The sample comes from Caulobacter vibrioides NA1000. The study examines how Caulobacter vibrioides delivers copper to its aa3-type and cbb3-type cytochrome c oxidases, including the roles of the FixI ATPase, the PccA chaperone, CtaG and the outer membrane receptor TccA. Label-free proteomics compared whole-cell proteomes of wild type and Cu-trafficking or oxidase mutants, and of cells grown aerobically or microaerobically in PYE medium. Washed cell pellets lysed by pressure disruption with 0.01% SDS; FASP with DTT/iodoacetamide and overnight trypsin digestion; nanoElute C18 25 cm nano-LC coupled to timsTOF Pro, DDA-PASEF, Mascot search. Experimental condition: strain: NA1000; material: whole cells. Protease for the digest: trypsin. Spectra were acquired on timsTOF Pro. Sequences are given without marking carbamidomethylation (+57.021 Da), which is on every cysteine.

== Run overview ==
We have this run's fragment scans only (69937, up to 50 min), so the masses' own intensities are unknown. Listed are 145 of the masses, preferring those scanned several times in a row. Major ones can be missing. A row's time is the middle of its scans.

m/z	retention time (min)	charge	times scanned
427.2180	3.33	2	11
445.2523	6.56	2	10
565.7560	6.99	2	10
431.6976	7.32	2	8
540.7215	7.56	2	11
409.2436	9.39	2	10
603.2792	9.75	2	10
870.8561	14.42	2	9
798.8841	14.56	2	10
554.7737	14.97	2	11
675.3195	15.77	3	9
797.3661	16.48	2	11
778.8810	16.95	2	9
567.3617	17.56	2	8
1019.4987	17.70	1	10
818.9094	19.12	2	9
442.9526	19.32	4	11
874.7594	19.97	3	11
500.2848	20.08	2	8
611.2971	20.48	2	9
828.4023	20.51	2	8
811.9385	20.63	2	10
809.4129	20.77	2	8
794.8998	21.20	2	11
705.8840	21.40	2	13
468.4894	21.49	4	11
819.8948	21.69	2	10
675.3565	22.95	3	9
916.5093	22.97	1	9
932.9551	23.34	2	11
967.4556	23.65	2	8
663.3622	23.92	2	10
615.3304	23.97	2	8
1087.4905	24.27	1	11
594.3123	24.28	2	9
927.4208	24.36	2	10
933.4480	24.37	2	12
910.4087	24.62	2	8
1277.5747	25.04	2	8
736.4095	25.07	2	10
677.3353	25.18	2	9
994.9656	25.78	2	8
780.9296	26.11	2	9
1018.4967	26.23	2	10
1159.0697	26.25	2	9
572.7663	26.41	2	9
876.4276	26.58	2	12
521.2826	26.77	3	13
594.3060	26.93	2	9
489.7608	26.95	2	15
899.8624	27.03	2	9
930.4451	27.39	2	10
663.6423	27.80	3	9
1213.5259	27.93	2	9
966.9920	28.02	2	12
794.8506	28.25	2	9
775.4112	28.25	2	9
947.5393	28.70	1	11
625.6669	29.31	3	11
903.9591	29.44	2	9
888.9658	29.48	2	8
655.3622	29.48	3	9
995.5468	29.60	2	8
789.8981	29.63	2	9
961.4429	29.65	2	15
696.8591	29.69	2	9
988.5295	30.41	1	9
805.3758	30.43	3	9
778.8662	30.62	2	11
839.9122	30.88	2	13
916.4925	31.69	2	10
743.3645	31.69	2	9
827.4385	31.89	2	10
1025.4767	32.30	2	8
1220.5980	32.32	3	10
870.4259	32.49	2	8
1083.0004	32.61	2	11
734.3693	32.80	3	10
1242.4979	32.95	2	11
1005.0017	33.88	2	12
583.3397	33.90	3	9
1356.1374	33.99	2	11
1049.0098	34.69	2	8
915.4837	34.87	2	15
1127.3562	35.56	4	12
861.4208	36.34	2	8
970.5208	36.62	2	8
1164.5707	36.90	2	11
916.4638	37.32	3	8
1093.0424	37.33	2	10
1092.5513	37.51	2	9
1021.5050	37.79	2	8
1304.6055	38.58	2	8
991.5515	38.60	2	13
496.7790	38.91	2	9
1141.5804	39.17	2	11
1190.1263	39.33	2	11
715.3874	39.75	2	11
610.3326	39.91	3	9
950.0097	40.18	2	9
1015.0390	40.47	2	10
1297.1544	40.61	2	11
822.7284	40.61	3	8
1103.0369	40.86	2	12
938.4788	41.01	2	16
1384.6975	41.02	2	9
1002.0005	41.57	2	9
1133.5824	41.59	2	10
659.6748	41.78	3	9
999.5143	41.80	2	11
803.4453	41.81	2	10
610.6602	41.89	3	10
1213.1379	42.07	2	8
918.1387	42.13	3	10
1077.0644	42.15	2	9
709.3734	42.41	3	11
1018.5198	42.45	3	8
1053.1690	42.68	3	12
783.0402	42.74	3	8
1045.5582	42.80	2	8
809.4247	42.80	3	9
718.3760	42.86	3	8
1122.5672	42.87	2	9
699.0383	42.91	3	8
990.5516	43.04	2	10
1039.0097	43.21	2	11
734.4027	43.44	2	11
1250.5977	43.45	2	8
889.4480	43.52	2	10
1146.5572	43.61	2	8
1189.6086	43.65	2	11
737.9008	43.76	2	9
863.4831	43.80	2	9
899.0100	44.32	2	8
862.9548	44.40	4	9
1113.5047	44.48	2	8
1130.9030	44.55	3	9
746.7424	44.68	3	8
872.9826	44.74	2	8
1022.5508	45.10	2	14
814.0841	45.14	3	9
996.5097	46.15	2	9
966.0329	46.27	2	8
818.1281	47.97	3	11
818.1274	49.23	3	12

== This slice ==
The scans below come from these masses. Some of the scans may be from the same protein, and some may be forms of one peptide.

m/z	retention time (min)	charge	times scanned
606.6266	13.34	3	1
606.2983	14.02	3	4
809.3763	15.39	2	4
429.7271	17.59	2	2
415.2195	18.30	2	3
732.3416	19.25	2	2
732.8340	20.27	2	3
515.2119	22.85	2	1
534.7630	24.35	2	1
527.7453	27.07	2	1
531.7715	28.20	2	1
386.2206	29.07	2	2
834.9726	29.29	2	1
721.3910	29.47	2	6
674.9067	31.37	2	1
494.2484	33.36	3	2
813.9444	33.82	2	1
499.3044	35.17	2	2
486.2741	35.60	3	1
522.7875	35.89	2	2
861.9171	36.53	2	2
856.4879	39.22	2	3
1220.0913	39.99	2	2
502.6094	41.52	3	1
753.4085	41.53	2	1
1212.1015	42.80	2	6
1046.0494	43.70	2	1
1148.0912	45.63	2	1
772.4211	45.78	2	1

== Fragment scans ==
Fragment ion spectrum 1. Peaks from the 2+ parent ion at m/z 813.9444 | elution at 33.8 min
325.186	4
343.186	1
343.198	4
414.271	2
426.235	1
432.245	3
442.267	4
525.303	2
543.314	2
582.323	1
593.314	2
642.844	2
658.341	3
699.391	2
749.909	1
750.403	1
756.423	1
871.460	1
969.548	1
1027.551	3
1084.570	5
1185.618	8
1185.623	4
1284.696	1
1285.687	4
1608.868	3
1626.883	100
Peptide call: AAISSWAALRGDRPR - 0.90
Source protein: NAD-specific glutamate dehydrogenase GdhZ (gdhZ, A0A0H3C571)
Annotation: 325.186 is b4-H2O, 343.198 is b4, 642.844 is y11++, 756.423 is y6, 871.460 is b9, 1027.551 is b10, 1084.570 is b11, 1284.696 is y11

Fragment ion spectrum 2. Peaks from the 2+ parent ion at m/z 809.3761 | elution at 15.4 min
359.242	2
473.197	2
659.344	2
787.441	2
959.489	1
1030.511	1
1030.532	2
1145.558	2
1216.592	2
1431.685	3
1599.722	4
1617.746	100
Peptide call: GETNADAGDKANDAIR - 0.90
Source protein: NAD-specific glutamate dehydrogenase GdhZ (gdhZ, A0A0H3C571)
Annotation: 359.242 is y3, 473.197 is b5, 659.344 is y6, 787.441 is y7, 959.489 is y9, 1030.532 is y10, 1145.558 is y11, 1216.592 is y12, 1431.685 is y14, 1617.746 is precursor

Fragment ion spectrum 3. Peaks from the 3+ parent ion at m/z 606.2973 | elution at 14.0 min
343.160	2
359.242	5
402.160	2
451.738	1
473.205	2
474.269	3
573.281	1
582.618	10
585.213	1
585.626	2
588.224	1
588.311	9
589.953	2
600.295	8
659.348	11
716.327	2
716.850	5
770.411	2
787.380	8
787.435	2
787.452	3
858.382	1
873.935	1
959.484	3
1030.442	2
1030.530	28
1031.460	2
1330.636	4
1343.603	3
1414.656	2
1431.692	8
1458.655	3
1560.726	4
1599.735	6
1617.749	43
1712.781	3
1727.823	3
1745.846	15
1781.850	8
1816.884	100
Relative to scan 2, this peptide measures about 199.13 Da heavier. The peaks in common include scan 2's y3, y6, y7, y9, y10 and y14.
Peptide call: AKGETNADAGDKANDAIR - 0.99
Source protein: NAD-specific glutamate dehydrogenase GdhZ (gdhZ, A0A0H3C571)
Annotation: 359.242 is y3, 402.160 is internal GETN, 451.738 is y8++, 474.269 is y4, 573.281 is y11++, 582.618 is y17+++, 588.311 is y5, 600.295 is precursor-H2O+++, 659.348 is y6, 770.411 is y7-NH3, 787.435 is y7, 959.484 is y9, 1030.442 is b11, 1030.530 is y10, 1330.636 is y13, 1343.603 is b14, 1414.656 is y14-NH3, 1431.692 is y14, 1458.655 is b15, 1560.726 is y15, 1599.735 is y16-H2O, 1617.749 is y16, 1727.823 is y17-H2O, 1745.846 is y17, 1816.884 is precursor

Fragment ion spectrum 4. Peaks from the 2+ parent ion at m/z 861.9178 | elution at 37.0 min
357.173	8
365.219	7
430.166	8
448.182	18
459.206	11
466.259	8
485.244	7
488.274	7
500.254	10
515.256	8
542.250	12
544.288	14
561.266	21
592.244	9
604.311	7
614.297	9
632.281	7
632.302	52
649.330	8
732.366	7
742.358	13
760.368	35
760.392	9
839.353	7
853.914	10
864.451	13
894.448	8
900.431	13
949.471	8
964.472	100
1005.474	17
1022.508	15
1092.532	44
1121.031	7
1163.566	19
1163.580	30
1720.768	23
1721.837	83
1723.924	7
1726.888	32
Peptide call: TIEDIEQAGGGWTFAK - 0.90
Source protein: NAD-specific glutamate dehydrogenase GdhZ (gdhZ, A0A0H3C571)
Annotation: 365.219 is y3, 459.206 is b4, 894.448 is y9, 900.431 is b8, 1005.474 is y10-NH3, 1022.508 is y10
Further peaks fit a co-eluting peptide: GGFADLAQPESAEIYR [z=2] - 448.182 is b5, 561.266 is b6, 632.302 is b7, 760.368 is b8, 964.472 is y8, 1092.532 is y9, 1163.566 is y10

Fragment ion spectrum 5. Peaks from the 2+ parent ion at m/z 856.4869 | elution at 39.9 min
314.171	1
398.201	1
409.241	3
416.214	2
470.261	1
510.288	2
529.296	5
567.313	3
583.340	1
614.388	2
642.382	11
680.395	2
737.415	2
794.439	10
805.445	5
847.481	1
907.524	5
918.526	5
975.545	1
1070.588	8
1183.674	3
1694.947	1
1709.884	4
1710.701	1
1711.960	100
Peptide call: SKAELLYLGGIGTYVK - 0.99
Source protein: NAD-specific glutamate dehydrogenase GdhZ (gdhZ, A0A0H3C571)
Annotation: 314.171 is internal AEL, 398.201 is b4-H2O, 409.241 is y3, 416.214 is b4, 510.288 is y4, 529.296 is b5, 567.313 is y5, 583.340 is y11-H2O++, 614.388 is a6, 642.382 is b6, 680.395 is y6, 737.415 is y7, 794.439 is y8, 805.445 is b7, 847.481 is precursor-H2O++, 907.524 is y9, 918.526 is b8, 975.545 is b9, 1070.588 is y10, 1183.674 is y11, 1711.960 is precursor

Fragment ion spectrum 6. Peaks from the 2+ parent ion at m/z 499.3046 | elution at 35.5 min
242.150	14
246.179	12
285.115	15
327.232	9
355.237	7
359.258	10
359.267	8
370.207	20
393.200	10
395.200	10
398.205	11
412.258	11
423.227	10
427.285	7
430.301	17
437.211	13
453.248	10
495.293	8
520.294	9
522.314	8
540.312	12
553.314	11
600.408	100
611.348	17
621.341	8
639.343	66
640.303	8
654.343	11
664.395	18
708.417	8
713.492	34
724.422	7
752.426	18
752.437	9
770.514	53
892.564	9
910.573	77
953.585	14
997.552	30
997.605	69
Peptide call: SGT[-18.0106]GLGLAIVK - 0.85
Source protein: histidine kinase (phoR, A0A0H3C6G0)
Annotation: 242.150 is internal GLA, 246.179 is y2, 285.115 is b4, 355.237 is internal LGLA, 359.267 is y3, 370.207 is a5, 398.205 is b5, 427.285 is y9++, 430.301 is y4, 437.211 is b6-H2O, 600.408 is y6, 611.348 is a8, 621.341 is b8-H2O, 639.343 is b8, 713.492 is y7, 752.426 is b9, 770.514 is y8, 892.564 is y10-H2O, 910.573 is y10, 997.605 is precursor

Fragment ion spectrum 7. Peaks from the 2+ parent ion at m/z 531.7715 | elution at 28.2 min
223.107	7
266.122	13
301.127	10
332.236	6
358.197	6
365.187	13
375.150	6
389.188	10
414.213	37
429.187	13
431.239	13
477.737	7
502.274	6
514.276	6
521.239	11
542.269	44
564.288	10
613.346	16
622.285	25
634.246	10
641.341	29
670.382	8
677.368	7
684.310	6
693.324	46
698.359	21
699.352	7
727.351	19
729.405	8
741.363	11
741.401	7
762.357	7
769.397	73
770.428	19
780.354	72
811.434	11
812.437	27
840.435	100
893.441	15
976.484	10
Peptide call: LYHQVGAAFG - 0.99
Source protein: NAD-specific glutamate dehydrogenase GdhZ (gdhZ, A0A0H3C571)
Annotation: 223.107 is y2, 266.122 is internal HQ, 301.127 is internal YH, 414.213 is b3, 429.187 is internal YHQ, 514.276 is a4, 542.269 is b4, 613.346 is a5, 641.341 is b5, 698.359 is b6, 741.401 is a7, 769.397 is b7, 812.437 is a8, 840.435 is b8

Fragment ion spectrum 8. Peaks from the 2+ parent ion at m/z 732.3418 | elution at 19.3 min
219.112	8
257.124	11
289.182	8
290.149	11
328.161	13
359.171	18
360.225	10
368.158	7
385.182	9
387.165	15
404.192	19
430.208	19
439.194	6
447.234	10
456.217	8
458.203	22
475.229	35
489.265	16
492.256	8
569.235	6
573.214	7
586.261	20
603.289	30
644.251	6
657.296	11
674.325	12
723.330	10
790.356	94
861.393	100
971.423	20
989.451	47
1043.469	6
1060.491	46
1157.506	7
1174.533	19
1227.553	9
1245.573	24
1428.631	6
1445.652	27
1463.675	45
Peptide call: FAANAQAGEDEAAAK - 0.99
Source protein: NAD-specific glutamate dehydrogenase GdhZ (gdhZ, A0A0H3C571)
Annotation: 219.112 is b2, 257.124 is internal AAN, 289.182 is y3, 290.149 is b3, 328.161 is internal AANA, 360.225 is y4, 385.182 is internal ANAQ, 387.165 is b4-NH3, 404.192 is b4, 447.234 is a5, 458.203 is b5-NH3, 475.229 is b5, 489.265 is y5, 586.261 is b6-NH3, 603.289 is b6, 657.296 is b7-NH3, 674.325 is b7, 723.330 is precursor-H2O++, 790.356 is y8, 861.393 is y9, 989.451 is y10, 1043.469 is y11-NH3, 1060.491 is y11, 1174.533 is y12, 1227.553 is y13-H2O, 1245.573 is y13, 1463.675 is precursor

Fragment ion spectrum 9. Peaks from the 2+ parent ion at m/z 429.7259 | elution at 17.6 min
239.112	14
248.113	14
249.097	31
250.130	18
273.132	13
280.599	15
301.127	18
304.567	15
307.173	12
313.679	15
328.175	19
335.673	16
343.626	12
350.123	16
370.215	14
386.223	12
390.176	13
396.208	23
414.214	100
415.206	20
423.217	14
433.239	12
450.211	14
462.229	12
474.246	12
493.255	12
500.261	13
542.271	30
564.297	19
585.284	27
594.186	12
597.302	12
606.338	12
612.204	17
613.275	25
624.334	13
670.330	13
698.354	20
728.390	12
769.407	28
Compared with scan 7, the neutral mass is about 204.09 Da lighter. Shared peaks include scan 7's b3, b4, b6 and b7.
Peptide call: LYHQVGAA - 0.85
Source protein: NAD-specific glutamate dehydrogenase GdhZ (gdhZ, A0A0H3C571)
Annotation: 386.223 is a3, 396.208 is b3-H2O, 414.214 is b3, 542.271 is b4, 698.354 is b6, 769.407 is b7

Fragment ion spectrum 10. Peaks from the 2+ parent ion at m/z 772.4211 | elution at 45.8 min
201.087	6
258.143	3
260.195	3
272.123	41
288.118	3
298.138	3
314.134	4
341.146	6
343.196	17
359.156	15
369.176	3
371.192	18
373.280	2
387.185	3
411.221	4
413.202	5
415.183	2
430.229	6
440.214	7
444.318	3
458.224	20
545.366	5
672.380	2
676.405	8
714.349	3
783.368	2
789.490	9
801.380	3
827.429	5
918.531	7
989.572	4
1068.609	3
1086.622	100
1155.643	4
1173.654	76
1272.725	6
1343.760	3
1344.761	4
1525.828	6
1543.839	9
Peptide call: AEAVSPAELMTAILK - 0.99
Source protein: NAD-specific glutamate dehydrogenase GdhZ (gdhZ, A0A0H3C571)
Annotation: 201.087 is b2, 258.143 is internal AVS, 260.195 is y2, 272.123 is b3, 298.138 is internal PAE, 343.196 is a4, 371.192 is b4, 373.280 is y3, 387.185 is internal EAVS, 411.221 is internal PAEL, 430.229 is a5, 440.214 is b5-H2O, 444.318 is y4, 458.224 is b5, 545.366 is y5, 672.380 is y13++, 676.405 is y6, 789.490 is y7, 918.531 is y8, 989.572 is y9, 1068.609 is y10-H2O, 1086.622 is y10, 1155.643 is y11-H2O, 1173.654 is y11, 1272.725 is y12, 1343.760 is y13, 1344.761 is y13 isotope, 1543.839 is precursor

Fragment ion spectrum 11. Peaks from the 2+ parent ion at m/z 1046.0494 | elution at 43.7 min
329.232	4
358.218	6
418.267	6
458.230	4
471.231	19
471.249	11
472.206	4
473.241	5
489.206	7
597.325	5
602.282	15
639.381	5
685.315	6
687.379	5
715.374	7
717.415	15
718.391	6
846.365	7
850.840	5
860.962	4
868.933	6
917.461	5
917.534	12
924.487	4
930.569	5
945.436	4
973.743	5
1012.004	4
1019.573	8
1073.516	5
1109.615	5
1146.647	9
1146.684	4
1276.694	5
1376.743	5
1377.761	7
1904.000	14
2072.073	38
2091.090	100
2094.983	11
Peptide call: LIEDMLTEQTSITQ[+0.9840]QVLK - 0.45 / LIEDMLTEQTSITQQ[+0.9840]VLK - 0.40
The doubt is over which residue is modified.
Source protein: NAD-specific glutamate dehydrogenase GdhZ (gdhZ, A0A0H3C571)
Annotation for the leading candidate: 471.249 is b4, 602.282 is b5, 687.379 is a6, 715.374 is b6, 717.415 is y6, 917.534 is y8, 1073.516 is b9, 1146.647 is y10, 1376.743 is y12, 2091.090 is precursor

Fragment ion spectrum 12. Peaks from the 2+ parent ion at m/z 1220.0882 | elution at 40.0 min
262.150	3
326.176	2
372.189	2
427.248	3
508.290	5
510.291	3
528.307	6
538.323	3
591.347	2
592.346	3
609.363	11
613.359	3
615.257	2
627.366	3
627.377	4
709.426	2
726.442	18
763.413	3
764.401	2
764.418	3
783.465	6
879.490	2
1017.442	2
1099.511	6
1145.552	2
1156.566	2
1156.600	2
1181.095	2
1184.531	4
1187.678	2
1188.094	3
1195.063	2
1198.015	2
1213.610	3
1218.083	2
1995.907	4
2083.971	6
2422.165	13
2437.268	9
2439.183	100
Peptide call: EIIATVVGNQMVNM[+15.9949]CGPTFVSR - 0.98
Source protein: NAD-specific glutamate dehydrogenase GdhZ (gdhZ, A0A0H3C571)
Annotation: 262.150 is y2, 427.248 is b4, 508.290 is y4, 510.291 is b5-H2O, 528.307 is b5, 609.363 is b6-H2O, 627.366 is b6, 726.442 is b7, 763.413 is y7, 783.465 is b8, 879.490 is b9-H2O, 1156.600 is b11, 1184.531 is y10, 1188.094 is precursor-CH4SO++, 1995.907 is y18-NH3, 2083.971 is y19, 2439.183 is precursor

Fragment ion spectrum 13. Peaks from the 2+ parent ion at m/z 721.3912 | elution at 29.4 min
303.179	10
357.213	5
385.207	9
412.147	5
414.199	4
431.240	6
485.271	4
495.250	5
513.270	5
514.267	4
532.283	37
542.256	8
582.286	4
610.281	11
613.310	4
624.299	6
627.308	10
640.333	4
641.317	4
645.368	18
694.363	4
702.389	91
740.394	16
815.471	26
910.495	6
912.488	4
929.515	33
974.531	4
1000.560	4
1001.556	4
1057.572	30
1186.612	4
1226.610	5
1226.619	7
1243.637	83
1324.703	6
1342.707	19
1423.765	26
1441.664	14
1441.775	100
Peptide call: VVGEGANLGLTQAGR - 0.99
Source protein: NAD-specific glutamate dehydrogenase GdhZ (gdhZ, A0A0H3C571)
Annotation: 303.179 is y3, 357.213 is a4, 385.207 is b4, 431.240 is y4, 485.271 is a6, 495.250 is b6-H2O, 513.270 is b6, 532.283 is y5, 610.281 is b7-NH3, 627.308 is b7, 645.368 is y6, 702.389 is y7, 740.394 is b8, 815.471 is y8, 910.495 is b10, 912.488 is y9-NH3, 929.515 is y9, 1000.560 is y10, 1001.556 is y10 isotope, 1057.572 is y11, 1186.612 is y12, 1226.610 is y13-NH3, 1243.637 is y13, 1324.703 is y14-H2O, 1342.707 is y14, 1441.775 is precursor

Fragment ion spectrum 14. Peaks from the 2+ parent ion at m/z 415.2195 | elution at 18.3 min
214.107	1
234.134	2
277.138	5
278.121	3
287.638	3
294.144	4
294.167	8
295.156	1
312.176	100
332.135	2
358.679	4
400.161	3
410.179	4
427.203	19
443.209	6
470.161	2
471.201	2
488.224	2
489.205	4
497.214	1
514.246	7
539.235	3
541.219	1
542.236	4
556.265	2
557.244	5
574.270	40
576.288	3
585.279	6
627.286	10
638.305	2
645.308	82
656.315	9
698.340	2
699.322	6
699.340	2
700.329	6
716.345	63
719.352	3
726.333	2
Peptide call: LAAFDHR - 0.99
Source protein: NAD-specific glutamate dehydrogenase GdhZ (gdhZ, A0A0H3C571)
Annotation: 287.638 is y4++, 294.167 is y2-H2O, 312.176 is y2, 358.679 is y6++, 400.161 is internal FDH, 410.179 is y3-NH3, 427.203 is y3, 556.265 is y4-H2O, 557.244 is y4-NH3, 574.270 is y4, 645.308 is y5, 698.340 is y6-H2O, 699.322 is y6-NH3, 716.345 is y6

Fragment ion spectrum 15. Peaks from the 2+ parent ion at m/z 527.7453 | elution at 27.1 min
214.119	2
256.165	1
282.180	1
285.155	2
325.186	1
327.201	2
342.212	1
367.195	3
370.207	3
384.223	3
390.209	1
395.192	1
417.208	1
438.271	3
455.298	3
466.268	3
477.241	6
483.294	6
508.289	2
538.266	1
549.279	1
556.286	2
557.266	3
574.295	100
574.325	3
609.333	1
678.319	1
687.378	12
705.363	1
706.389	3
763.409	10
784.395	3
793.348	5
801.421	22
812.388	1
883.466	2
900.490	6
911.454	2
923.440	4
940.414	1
Peptide call: MCGPTFVSR - 0.90
Source protein: NAD-specific glutamate dehydrogenase GdhZ (gdhZ, A0A0H3C571)
Annotation: 508.289 is y4, 609.333 is y5, 706.389 is y6, 763.409 is y7, 793.348 is b7, 923.440 is y8

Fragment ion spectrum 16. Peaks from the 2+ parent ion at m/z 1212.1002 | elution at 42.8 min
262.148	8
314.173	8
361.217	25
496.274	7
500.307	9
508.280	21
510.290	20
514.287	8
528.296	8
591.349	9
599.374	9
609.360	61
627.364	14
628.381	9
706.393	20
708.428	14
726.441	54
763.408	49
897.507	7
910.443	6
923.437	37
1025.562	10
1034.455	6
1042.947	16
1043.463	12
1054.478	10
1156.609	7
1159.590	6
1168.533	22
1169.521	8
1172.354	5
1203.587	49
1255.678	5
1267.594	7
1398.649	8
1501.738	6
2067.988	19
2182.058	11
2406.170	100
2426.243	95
Compared with scan 12, the neutral mass is about 15.98 Da lighter. Recurring here: scan 12's b5, b6, b7, b11, y2, y4 and y7. Moved by the same mass: that scan's y10 to 1168.533, y19 to 2067.988.
Peptide call: EIIATVVGNQMVNMCGPTFVSR - 0.99
Source protein: NAD-specific glutamate dehydrogenase GdhZ (gdhZ, A0A0H3C571)
Annotation: 262.148 is y2, 361.217 is y3, 500.307 is a5, 508.280 is y4, 510.290 is b5-H2O, 528.296 is b5, 599.374 is a6, 609.360 is b6-H2O, 627.364 is b6, 706.393 is y6, 708.428 is b7-H2O, 726.441 is b7, 763.408 is y7, 897.507 is b9, 923.437 is y8, 1025.562 is b10, 1054.478 is y9, 1156.609 is b11, 1168.533 is y10, 1203.587 is precursor-NH3++, 1255.678 is b12, 1267.594 is y11, 1398.649 is y12, 2067.988 is y19

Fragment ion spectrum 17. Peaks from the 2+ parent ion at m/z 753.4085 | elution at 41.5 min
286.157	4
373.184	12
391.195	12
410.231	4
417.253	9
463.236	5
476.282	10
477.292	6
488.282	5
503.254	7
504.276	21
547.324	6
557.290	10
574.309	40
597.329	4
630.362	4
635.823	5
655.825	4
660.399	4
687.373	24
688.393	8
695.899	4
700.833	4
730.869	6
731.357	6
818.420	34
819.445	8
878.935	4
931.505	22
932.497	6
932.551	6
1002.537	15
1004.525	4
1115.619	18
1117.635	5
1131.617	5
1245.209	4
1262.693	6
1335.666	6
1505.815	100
Peptide call: DKFLAIMLAQAER - 0.99
Source protein: histidine kinase (phoR, A0A0H3C6G0)
Annotation: 373.184 is b3-H2O, 391.195 is b3, 410.231 is b7++, 476.282 is a4, 503.254 is y4, 504.276 is b4, 687.373 is y6, 688.393 is b6, 695.899 is y12++, 818.420 is y7, 819.445 is b7, 931.505 is y8, 1002.537 is y9, 1115.619 is y10, 1131.617 is b10, 1262.693 is y11, 1505.815 is precursor

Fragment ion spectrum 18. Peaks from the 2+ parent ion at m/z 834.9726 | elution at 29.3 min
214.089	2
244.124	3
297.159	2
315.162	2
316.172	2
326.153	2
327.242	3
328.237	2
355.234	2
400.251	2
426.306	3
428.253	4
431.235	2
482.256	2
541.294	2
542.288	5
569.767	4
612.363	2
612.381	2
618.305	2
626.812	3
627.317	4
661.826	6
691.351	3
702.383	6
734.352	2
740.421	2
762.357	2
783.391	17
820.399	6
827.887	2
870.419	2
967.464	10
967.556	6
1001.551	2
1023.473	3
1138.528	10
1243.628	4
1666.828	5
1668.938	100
Compared with scan 13, this peptide measures about 227.16 Da heavier. Shared peaks include scan 13's y4, y7 and y13. Shifted by that mass: that scan's b4 to 612.363 (b6 here), b6 to 740.421 (b8 here), b8 to 967.556 (b10 here).
Peptide call: VKVVGEGANLGLTQAGR - 0.90
Source protein: NAD-specific glutamate dehydrogenase GdhZ (gdhZ, A0A0H3C571)
Annotation: 327.242 is b3, 426.306 is b4, 431.235 is y4, 612.363 is b6, 702.383 is y7, 740.421 is b8, 967.556 is b10, 1243.628 is y13, 1668.938 is precursor

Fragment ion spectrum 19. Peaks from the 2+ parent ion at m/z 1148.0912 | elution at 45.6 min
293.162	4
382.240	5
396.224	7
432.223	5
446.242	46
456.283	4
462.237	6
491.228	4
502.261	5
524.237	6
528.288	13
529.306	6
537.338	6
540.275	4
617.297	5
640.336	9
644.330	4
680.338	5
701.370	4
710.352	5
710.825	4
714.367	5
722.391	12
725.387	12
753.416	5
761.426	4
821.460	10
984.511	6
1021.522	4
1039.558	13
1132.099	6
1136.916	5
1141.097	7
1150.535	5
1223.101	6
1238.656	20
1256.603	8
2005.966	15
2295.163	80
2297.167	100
Peptide call: GGLTVESVQGEGAAFAVYLPMAK - 0.90
Source protein: histidine kinase (phoR, A0A0H3C6G0)
Annotation: 446.242 is y4, 644.330 is b7, 722.391 is y6, 725.387 is b8-H2O, 821.460 is y7, 1039.558 is y9, 1238.656 is y12, 1256.603 is b14, 2295.163 is precursor

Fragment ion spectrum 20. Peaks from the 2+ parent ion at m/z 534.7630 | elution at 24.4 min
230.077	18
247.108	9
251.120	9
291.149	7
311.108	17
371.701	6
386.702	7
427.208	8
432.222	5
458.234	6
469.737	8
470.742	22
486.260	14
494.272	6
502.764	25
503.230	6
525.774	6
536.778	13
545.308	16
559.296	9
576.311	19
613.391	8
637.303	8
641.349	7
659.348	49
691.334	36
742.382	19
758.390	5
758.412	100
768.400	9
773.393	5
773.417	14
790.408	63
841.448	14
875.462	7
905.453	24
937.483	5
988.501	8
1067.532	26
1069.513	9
Peptide call: YM[+15.9949]VNLEQR - 0.99
Source protein: NAD-specific glutamate dehydrogenase GdhZ (gdhZ, A0A0H3C571)
Annotation: 247.108 is b2-CH4SO, 311.108 is b2, 432.222 is y3, 502.764 is precursor-CH4SO++, 545.308 is y4, 637.303 is b5, 659.348 is y5, 758.412 is y6, 905.453 is y7

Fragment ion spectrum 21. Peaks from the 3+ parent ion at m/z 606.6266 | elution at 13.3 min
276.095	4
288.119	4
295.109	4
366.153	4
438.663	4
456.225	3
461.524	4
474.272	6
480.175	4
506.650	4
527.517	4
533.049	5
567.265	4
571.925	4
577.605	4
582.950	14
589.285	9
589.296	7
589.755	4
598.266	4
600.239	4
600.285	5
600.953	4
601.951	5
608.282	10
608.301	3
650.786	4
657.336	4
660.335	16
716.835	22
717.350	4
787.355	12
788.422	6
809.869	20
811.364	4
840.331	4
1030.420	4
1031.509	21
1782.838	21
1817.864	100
Relative to scan 3, this peptide measures about 0.99 Da heavier. Recurring here: that scan's y4. Shifted by that mass, divided by the ion's charge: that scan's y5 to 589.296, y6 to 660.335, y7 to 788.422, y10 to 1031.509, y17+++ to 582.950.
Peptide call: AKGETNADAGDKAN[+0.9840]DAIR - 0.90
Source protein: NAD-specific glutamate dehydrogenase GdhZ (gdhZ, A0A0H3C571)
Annotation: 288.119 is internal GET, 474.272 is y4, 582.950 is y17+++, 589.296 is y5, 600.285 is y12-H2O++, 600.953 is precursor-NH3+++, 660.335 is y6, 716.835 is y14++, 787.355 is b8, 788.422 is y7, 809.869 is y16++, 1031.509 is y10, 1817.864 is precursor

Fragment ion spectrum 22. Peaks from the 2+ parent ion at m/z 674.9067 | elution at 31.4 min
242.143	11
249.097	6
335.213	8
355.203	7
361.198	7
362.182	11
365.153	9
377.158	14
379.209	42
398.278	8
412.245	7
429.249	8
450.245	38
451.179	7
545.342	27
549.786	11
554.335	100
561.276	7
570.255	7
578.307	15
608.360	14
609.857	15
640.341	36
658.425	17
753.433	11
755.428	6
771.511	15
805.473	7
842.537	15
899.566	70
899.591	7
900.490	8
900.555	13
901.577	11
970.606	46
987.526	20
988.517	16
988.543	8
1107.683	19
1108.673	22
Peptide call: IQHAGALLVTAVR - 0.99
Source protein: histidine kinase (phoR, A0A0H3C6G0)
Annotation: 361.198 is b3-H2O, 362.182 is b3-NH3, 379.209 is b3, 429.249 is y4-NH3, 450.245 is b4, 545.342 is y5, 554.335 is y11++, 561.276 is b6-NH3, 578.307 is b6, 609.857 is y12-NH3++, 658.425 is y6, 771.511 is y7, 842.537 is y8, 899.566 is y9, 970.606 is y10, 1107.683 is y11

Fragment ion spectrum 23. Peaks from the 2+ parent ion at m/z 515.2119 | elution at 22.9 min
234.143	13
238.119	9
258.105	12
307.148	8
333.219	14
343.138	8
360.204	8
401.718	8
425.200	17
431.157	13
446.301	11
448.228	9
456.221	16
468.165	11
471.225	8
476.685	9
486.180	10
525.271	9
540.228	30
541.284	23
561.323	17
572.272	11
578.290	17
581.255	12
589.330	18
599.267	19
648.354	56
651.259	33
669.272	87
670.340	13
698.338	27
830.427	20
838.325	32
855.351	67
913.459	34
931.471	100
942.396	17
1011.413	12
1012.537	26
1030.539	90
Peptide call: SSWEDYDK - 0.99
Source protein: NAD-specific glutamate dehydrogenase GdhZ (gdhZ, A0A0H3C571)
Annotation: 343.138 is b3-H2O, 425.200 is y3, 431.157 is internal WED, 540.228 is y4, 651.259 is y5-H2O, 669.272 is y5, 838.325 is y6-NH3, 855.351 is y6

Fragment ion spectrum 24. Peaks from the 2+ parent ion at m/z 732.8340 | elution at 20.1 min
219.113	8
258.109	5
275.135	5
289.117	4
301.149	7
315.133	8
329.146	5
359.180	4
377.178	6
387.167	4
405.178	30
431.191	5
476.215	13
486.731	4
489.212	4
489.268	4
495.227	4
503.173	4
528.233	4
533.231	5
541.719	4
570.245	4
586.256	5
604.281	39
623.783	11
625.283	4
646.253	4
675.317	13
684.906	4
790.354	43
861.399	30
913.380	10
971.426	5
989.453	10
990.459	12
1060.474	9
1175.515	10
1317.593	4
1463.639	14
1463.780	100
Compared with scan 8, the neutral mass is about 0.98 Da heavier. Shared peaks include scan 8's b2, y5, y8, y9, y10 and y11. Moved by the same mass: scan 8's b4 to 405.178, b5 to 476.215, b6 to 604.281, b7 to 675.317, y12 to 1175.515.
Peptide call: FAAN[+0.9840]AQAGEDEAAAK - 0.99
Source protein: NAD-specific glutamate dehydrogenase GdhZ (gdhZ, A0A0H3C571)
Annotation: 219.113 is b2, 258.109 is internal AAN[+0.9840], 315.133 is internal N[+0.9840]AQ, 329.146 is internal AAN[+0.9840]A, 387.167 is b4-H2O, 405.178 is b4, 476.215 is b5, 489.268 is y5, 495.227 is y10++, 586.256 is b6-H2O, 604.281 is b6, 623.783 is y13++, 675.317 is b7, 790.354 is y8, 861.399 is y9, 989.453 is y10, 990.459 is y10 isotope, 1060.474 is y11, 1175.515 is y12, 1317.593 is y14

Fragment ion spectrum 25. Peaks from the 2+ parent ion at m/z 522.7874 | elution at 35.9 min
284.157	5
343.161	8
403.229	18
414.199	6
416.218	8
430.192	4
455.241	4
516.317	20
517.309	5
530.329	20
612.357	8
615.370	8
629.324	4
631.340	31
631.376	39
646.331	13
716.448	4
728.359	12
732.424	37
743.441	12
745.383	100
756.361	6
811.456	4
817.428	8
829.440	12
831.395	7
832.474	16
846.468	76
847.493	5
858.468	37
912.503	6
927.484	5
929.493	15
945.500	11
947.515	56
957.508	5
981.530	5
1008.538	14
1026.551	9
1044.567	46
Peptide call: PTNTTLLER - 0.99
Source protein: NAD-specific glutamate dehydrogenase GdhZ (gdhZ, A0A0H3C571)
Annotation: 414.199 is b4, 530.329 is y4, 631.376 is y5, 732.424 is y6, 829.440 is y7-NH3, 846.468 is y7, 947.515 is y8, 1044.567 is precursor

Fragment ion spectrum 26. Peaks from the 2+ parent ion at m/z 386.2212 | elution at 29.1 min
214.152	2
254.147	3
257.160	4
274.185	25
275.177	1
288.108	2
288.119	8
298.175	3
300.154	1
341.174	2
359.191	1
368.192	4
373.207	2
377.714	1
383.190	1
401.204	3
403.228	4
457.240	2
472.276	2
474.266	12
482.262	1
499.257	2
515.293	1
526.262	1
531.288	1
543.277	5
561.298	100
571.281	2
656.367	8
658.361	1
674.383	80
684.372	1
Peptide call: PLSAEVR - 0.99
Source protein: NAD-specific glutamate dehydrogenase GdhZ (gdhZ, A0A0H3C571)
Annotation: 257.160 is y2-NH3, 274.185 is y2, 288.119 is internal SAE, 298.175 is b3, 300.154 is internal AEV, 401.204 is internal LSAE, 403.228 is y3, 457.240 is y4-NH3, 474.266 is y4, 561.298 is y5, 656.367 is y6-H2O, 674.383 is y6

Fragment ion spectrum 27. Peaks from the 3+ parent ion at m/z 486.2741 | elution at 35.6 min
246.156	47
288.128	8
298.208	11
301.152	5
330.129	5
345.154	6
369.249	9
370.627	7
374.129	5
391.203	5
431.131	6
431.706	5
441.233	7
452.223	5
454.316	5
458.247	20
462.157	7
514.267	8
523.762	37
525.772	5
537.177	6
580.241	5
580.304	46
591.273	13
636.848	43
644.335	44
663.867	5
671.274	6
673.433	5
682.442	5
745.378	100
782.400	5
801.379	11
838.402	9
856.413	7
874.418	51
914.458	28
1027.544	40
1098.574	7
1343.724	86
Peptide call: LALLALRDETDAR - 0.99
Source protein: histidine kinase (phoR, A0A0H3C6G0)
Annotation: 246.156 is y2, 298.208 is b3, 369.249 is internal ALLA, 431.706 is y7++, 523.762 is y9++, 580.304 is y10++, 591.273 is y5, 636.848 is y11++, 1343.724 is y12

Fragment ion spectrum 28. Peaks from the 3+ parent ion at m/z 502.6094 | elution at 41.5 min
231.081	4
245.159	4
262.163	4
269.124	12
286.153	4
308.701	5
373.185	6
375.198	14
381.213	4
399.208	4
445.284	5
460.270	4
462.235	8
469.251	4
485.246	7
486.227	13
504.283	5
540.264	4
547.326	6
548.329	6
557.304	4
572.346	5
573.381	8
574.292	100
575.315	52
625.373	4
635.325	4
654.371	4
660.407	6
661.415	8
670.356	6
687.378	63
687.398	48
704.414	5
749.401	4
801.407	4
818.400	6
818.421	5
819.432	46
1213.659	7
Same neutral mass as scan 17, in a different charge state and at about the same time. Recurring here: scan 17's b4, b7, y6 and y7.
Peptide call: DKFLAIMLAQAER - 0.99
Source protein: histidine kinase (phoR, A0A0H3C6G0)
Annotation: 286.153 is y2-H2O, 373.185 is b3-H2O, 375.198 is y3, 485.246 is y4-H2O, 486.227 is y4-NH3, 504.283 is b4, 547.326 is a5, 557.304 is b5-H2O, 574.292 is y5, 575.315 is b5, 670.356 is y6-NH3, 687.378 is y6, 801.407 is y7-NH3, 818.421 is y7, 819.432 is b7

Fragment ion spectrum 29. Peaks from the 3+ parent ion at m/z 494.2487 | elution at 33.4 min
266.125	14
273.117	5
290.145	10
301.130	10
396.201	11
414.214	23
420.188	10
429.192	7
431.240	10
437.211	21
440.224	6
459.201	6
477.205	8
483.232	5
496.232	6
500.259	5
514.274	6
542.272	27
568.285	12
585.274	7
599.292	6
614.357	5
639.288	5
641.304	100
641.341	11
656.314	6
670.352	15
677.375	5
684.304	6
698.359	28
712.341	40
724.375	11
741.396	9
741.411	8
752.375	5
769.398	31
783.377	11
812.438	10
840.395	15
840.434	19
Compared with scan 7, the neutral mass is about 418.20 Da heavier. The peaks in common include that scan's b3, b4, b5, b6, b7 and b8. Shifted by that mass: that scan's y2 to 641.304 (y5 here).
Peptide call: LYHQVGAAFGFDR - 0.99
Source protein: NAD-specific glutamate dehydrogenase GdhZ (gdhZ, A0A0H3C571)
Annotation: 266.125 is internal HQ, 273.117 is y2-NH3, 290.145 is y2, 301.130 is internal YH, 396.201 is b3-H2O, 414.214 is b3, 420.188 is y3-NH3, 437.211 is y3, 477.205 is y4-NH3, 514.274 is a4, 542.272 is b4, 641.304 is y5, 641.341 is b5, 698.359 is b6, 712.341 is y6, 752.375 is b7-NH3, 769.398 is b7, 783.377 is y7, 812.438 is a8, 840.395 is y8, 840.434 is b8

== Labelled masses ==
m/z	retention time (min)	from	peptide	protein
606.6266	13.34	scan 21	AKGETNADAGDKAN[+0.9840]DAIR	gdhZ
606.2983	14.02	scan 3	AKGETNADAGDKANDAIR	gdhZ
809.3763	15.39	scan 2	GETNADAGDKANDAIR	gdhZ
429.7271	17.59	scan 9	LYHQVGAA	gdhZ
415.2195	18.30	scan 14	LAAFDHR	gdhZ
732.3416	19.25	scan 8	FAANAQAGEDEAAAK	gdhZ
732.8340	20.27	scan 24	FAAN[+0.9840]AQAGEDEAAAK	gdhZ
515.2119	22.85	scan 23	SSWEDYDK	gdhZ
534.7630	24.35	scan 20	YM[+15.9949]VNLEQR	gdhZ
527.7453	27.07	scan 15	MCGPTFVSR	gdhZ
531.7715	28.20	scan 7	LYHQVGAAFG	gdhZ
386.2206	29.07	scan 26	PLSAEVR	gdhZ
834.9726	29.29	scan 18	VKVVGEGANLGLTQAGR	gdhZ
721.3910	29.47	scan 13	VVGEGANLGLTQAGR	gdhZ
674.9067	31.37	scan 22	IQHAGALLVTAVR	phoR
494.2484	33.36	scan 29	LYHQVGAAFGFDR	gdhZ
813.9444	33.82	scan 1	AAISSWAALRGDRPR	gdhZ
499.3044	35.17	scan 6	SGT[-18.0106]GLGLAIVK	phoR
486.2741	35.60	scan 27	LALLALRDETDAR	phoR
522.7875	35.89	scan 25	PTNTTLLER	gdhZ
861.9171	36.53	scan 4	TIEDIEQAGGGWTFAK	gdhZ
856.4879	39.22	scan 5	SKAELLYLGGIGTYVK	gdhZ
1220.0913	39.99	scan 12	EIIATVVGNQMVNM[+15.9949]CGPTFVSR	gdhZ
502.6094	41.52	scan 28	DKFLAIMLAQAER	phoR
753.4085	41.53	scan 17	DKFLAIMLAQAER	phoR
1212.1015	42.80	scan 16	EIIATVVGNQMVNMCGPTFVSR	gdhZ
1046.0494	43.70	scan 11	LIEDMLTEQTSITQ[+0.9840]QVLK (site uncertain)	gdhZ
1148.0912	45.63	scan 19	GGLTVESVQGEGAAFAVYLPMAK	phoR
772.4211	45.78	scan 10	AEAVSPAELMTAILK	gdhZ

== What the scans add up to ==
- Scans 1, 2, 3, 4, 5, 7, 8, 9, 10, 11, 12, 13, 14, 15, 16, 18, 20, 21, 23, 24, 25, 26 and 29: 20 peptides of NAD-specific glutamate dehydrogenase GdhZ (gdhZ, A0A0H3C571). These scans cover residues 994-1000, 1026-1033, 1051-1057, 1064-1112, 1120-1136, 1227-1234, 1245-1253, 1318-1339, 1491-1503, 1525-1572 and 1577-1592 of its 1607 residues.
- Scans 6, 17, 19, 22, 27 and 28: 5 peptides of histidine kinase (phoR, A0A0H3C6G0). These scans cover residues 124-136, 184-196, 239-251, 414-424 and 432-454 of its 471 residues.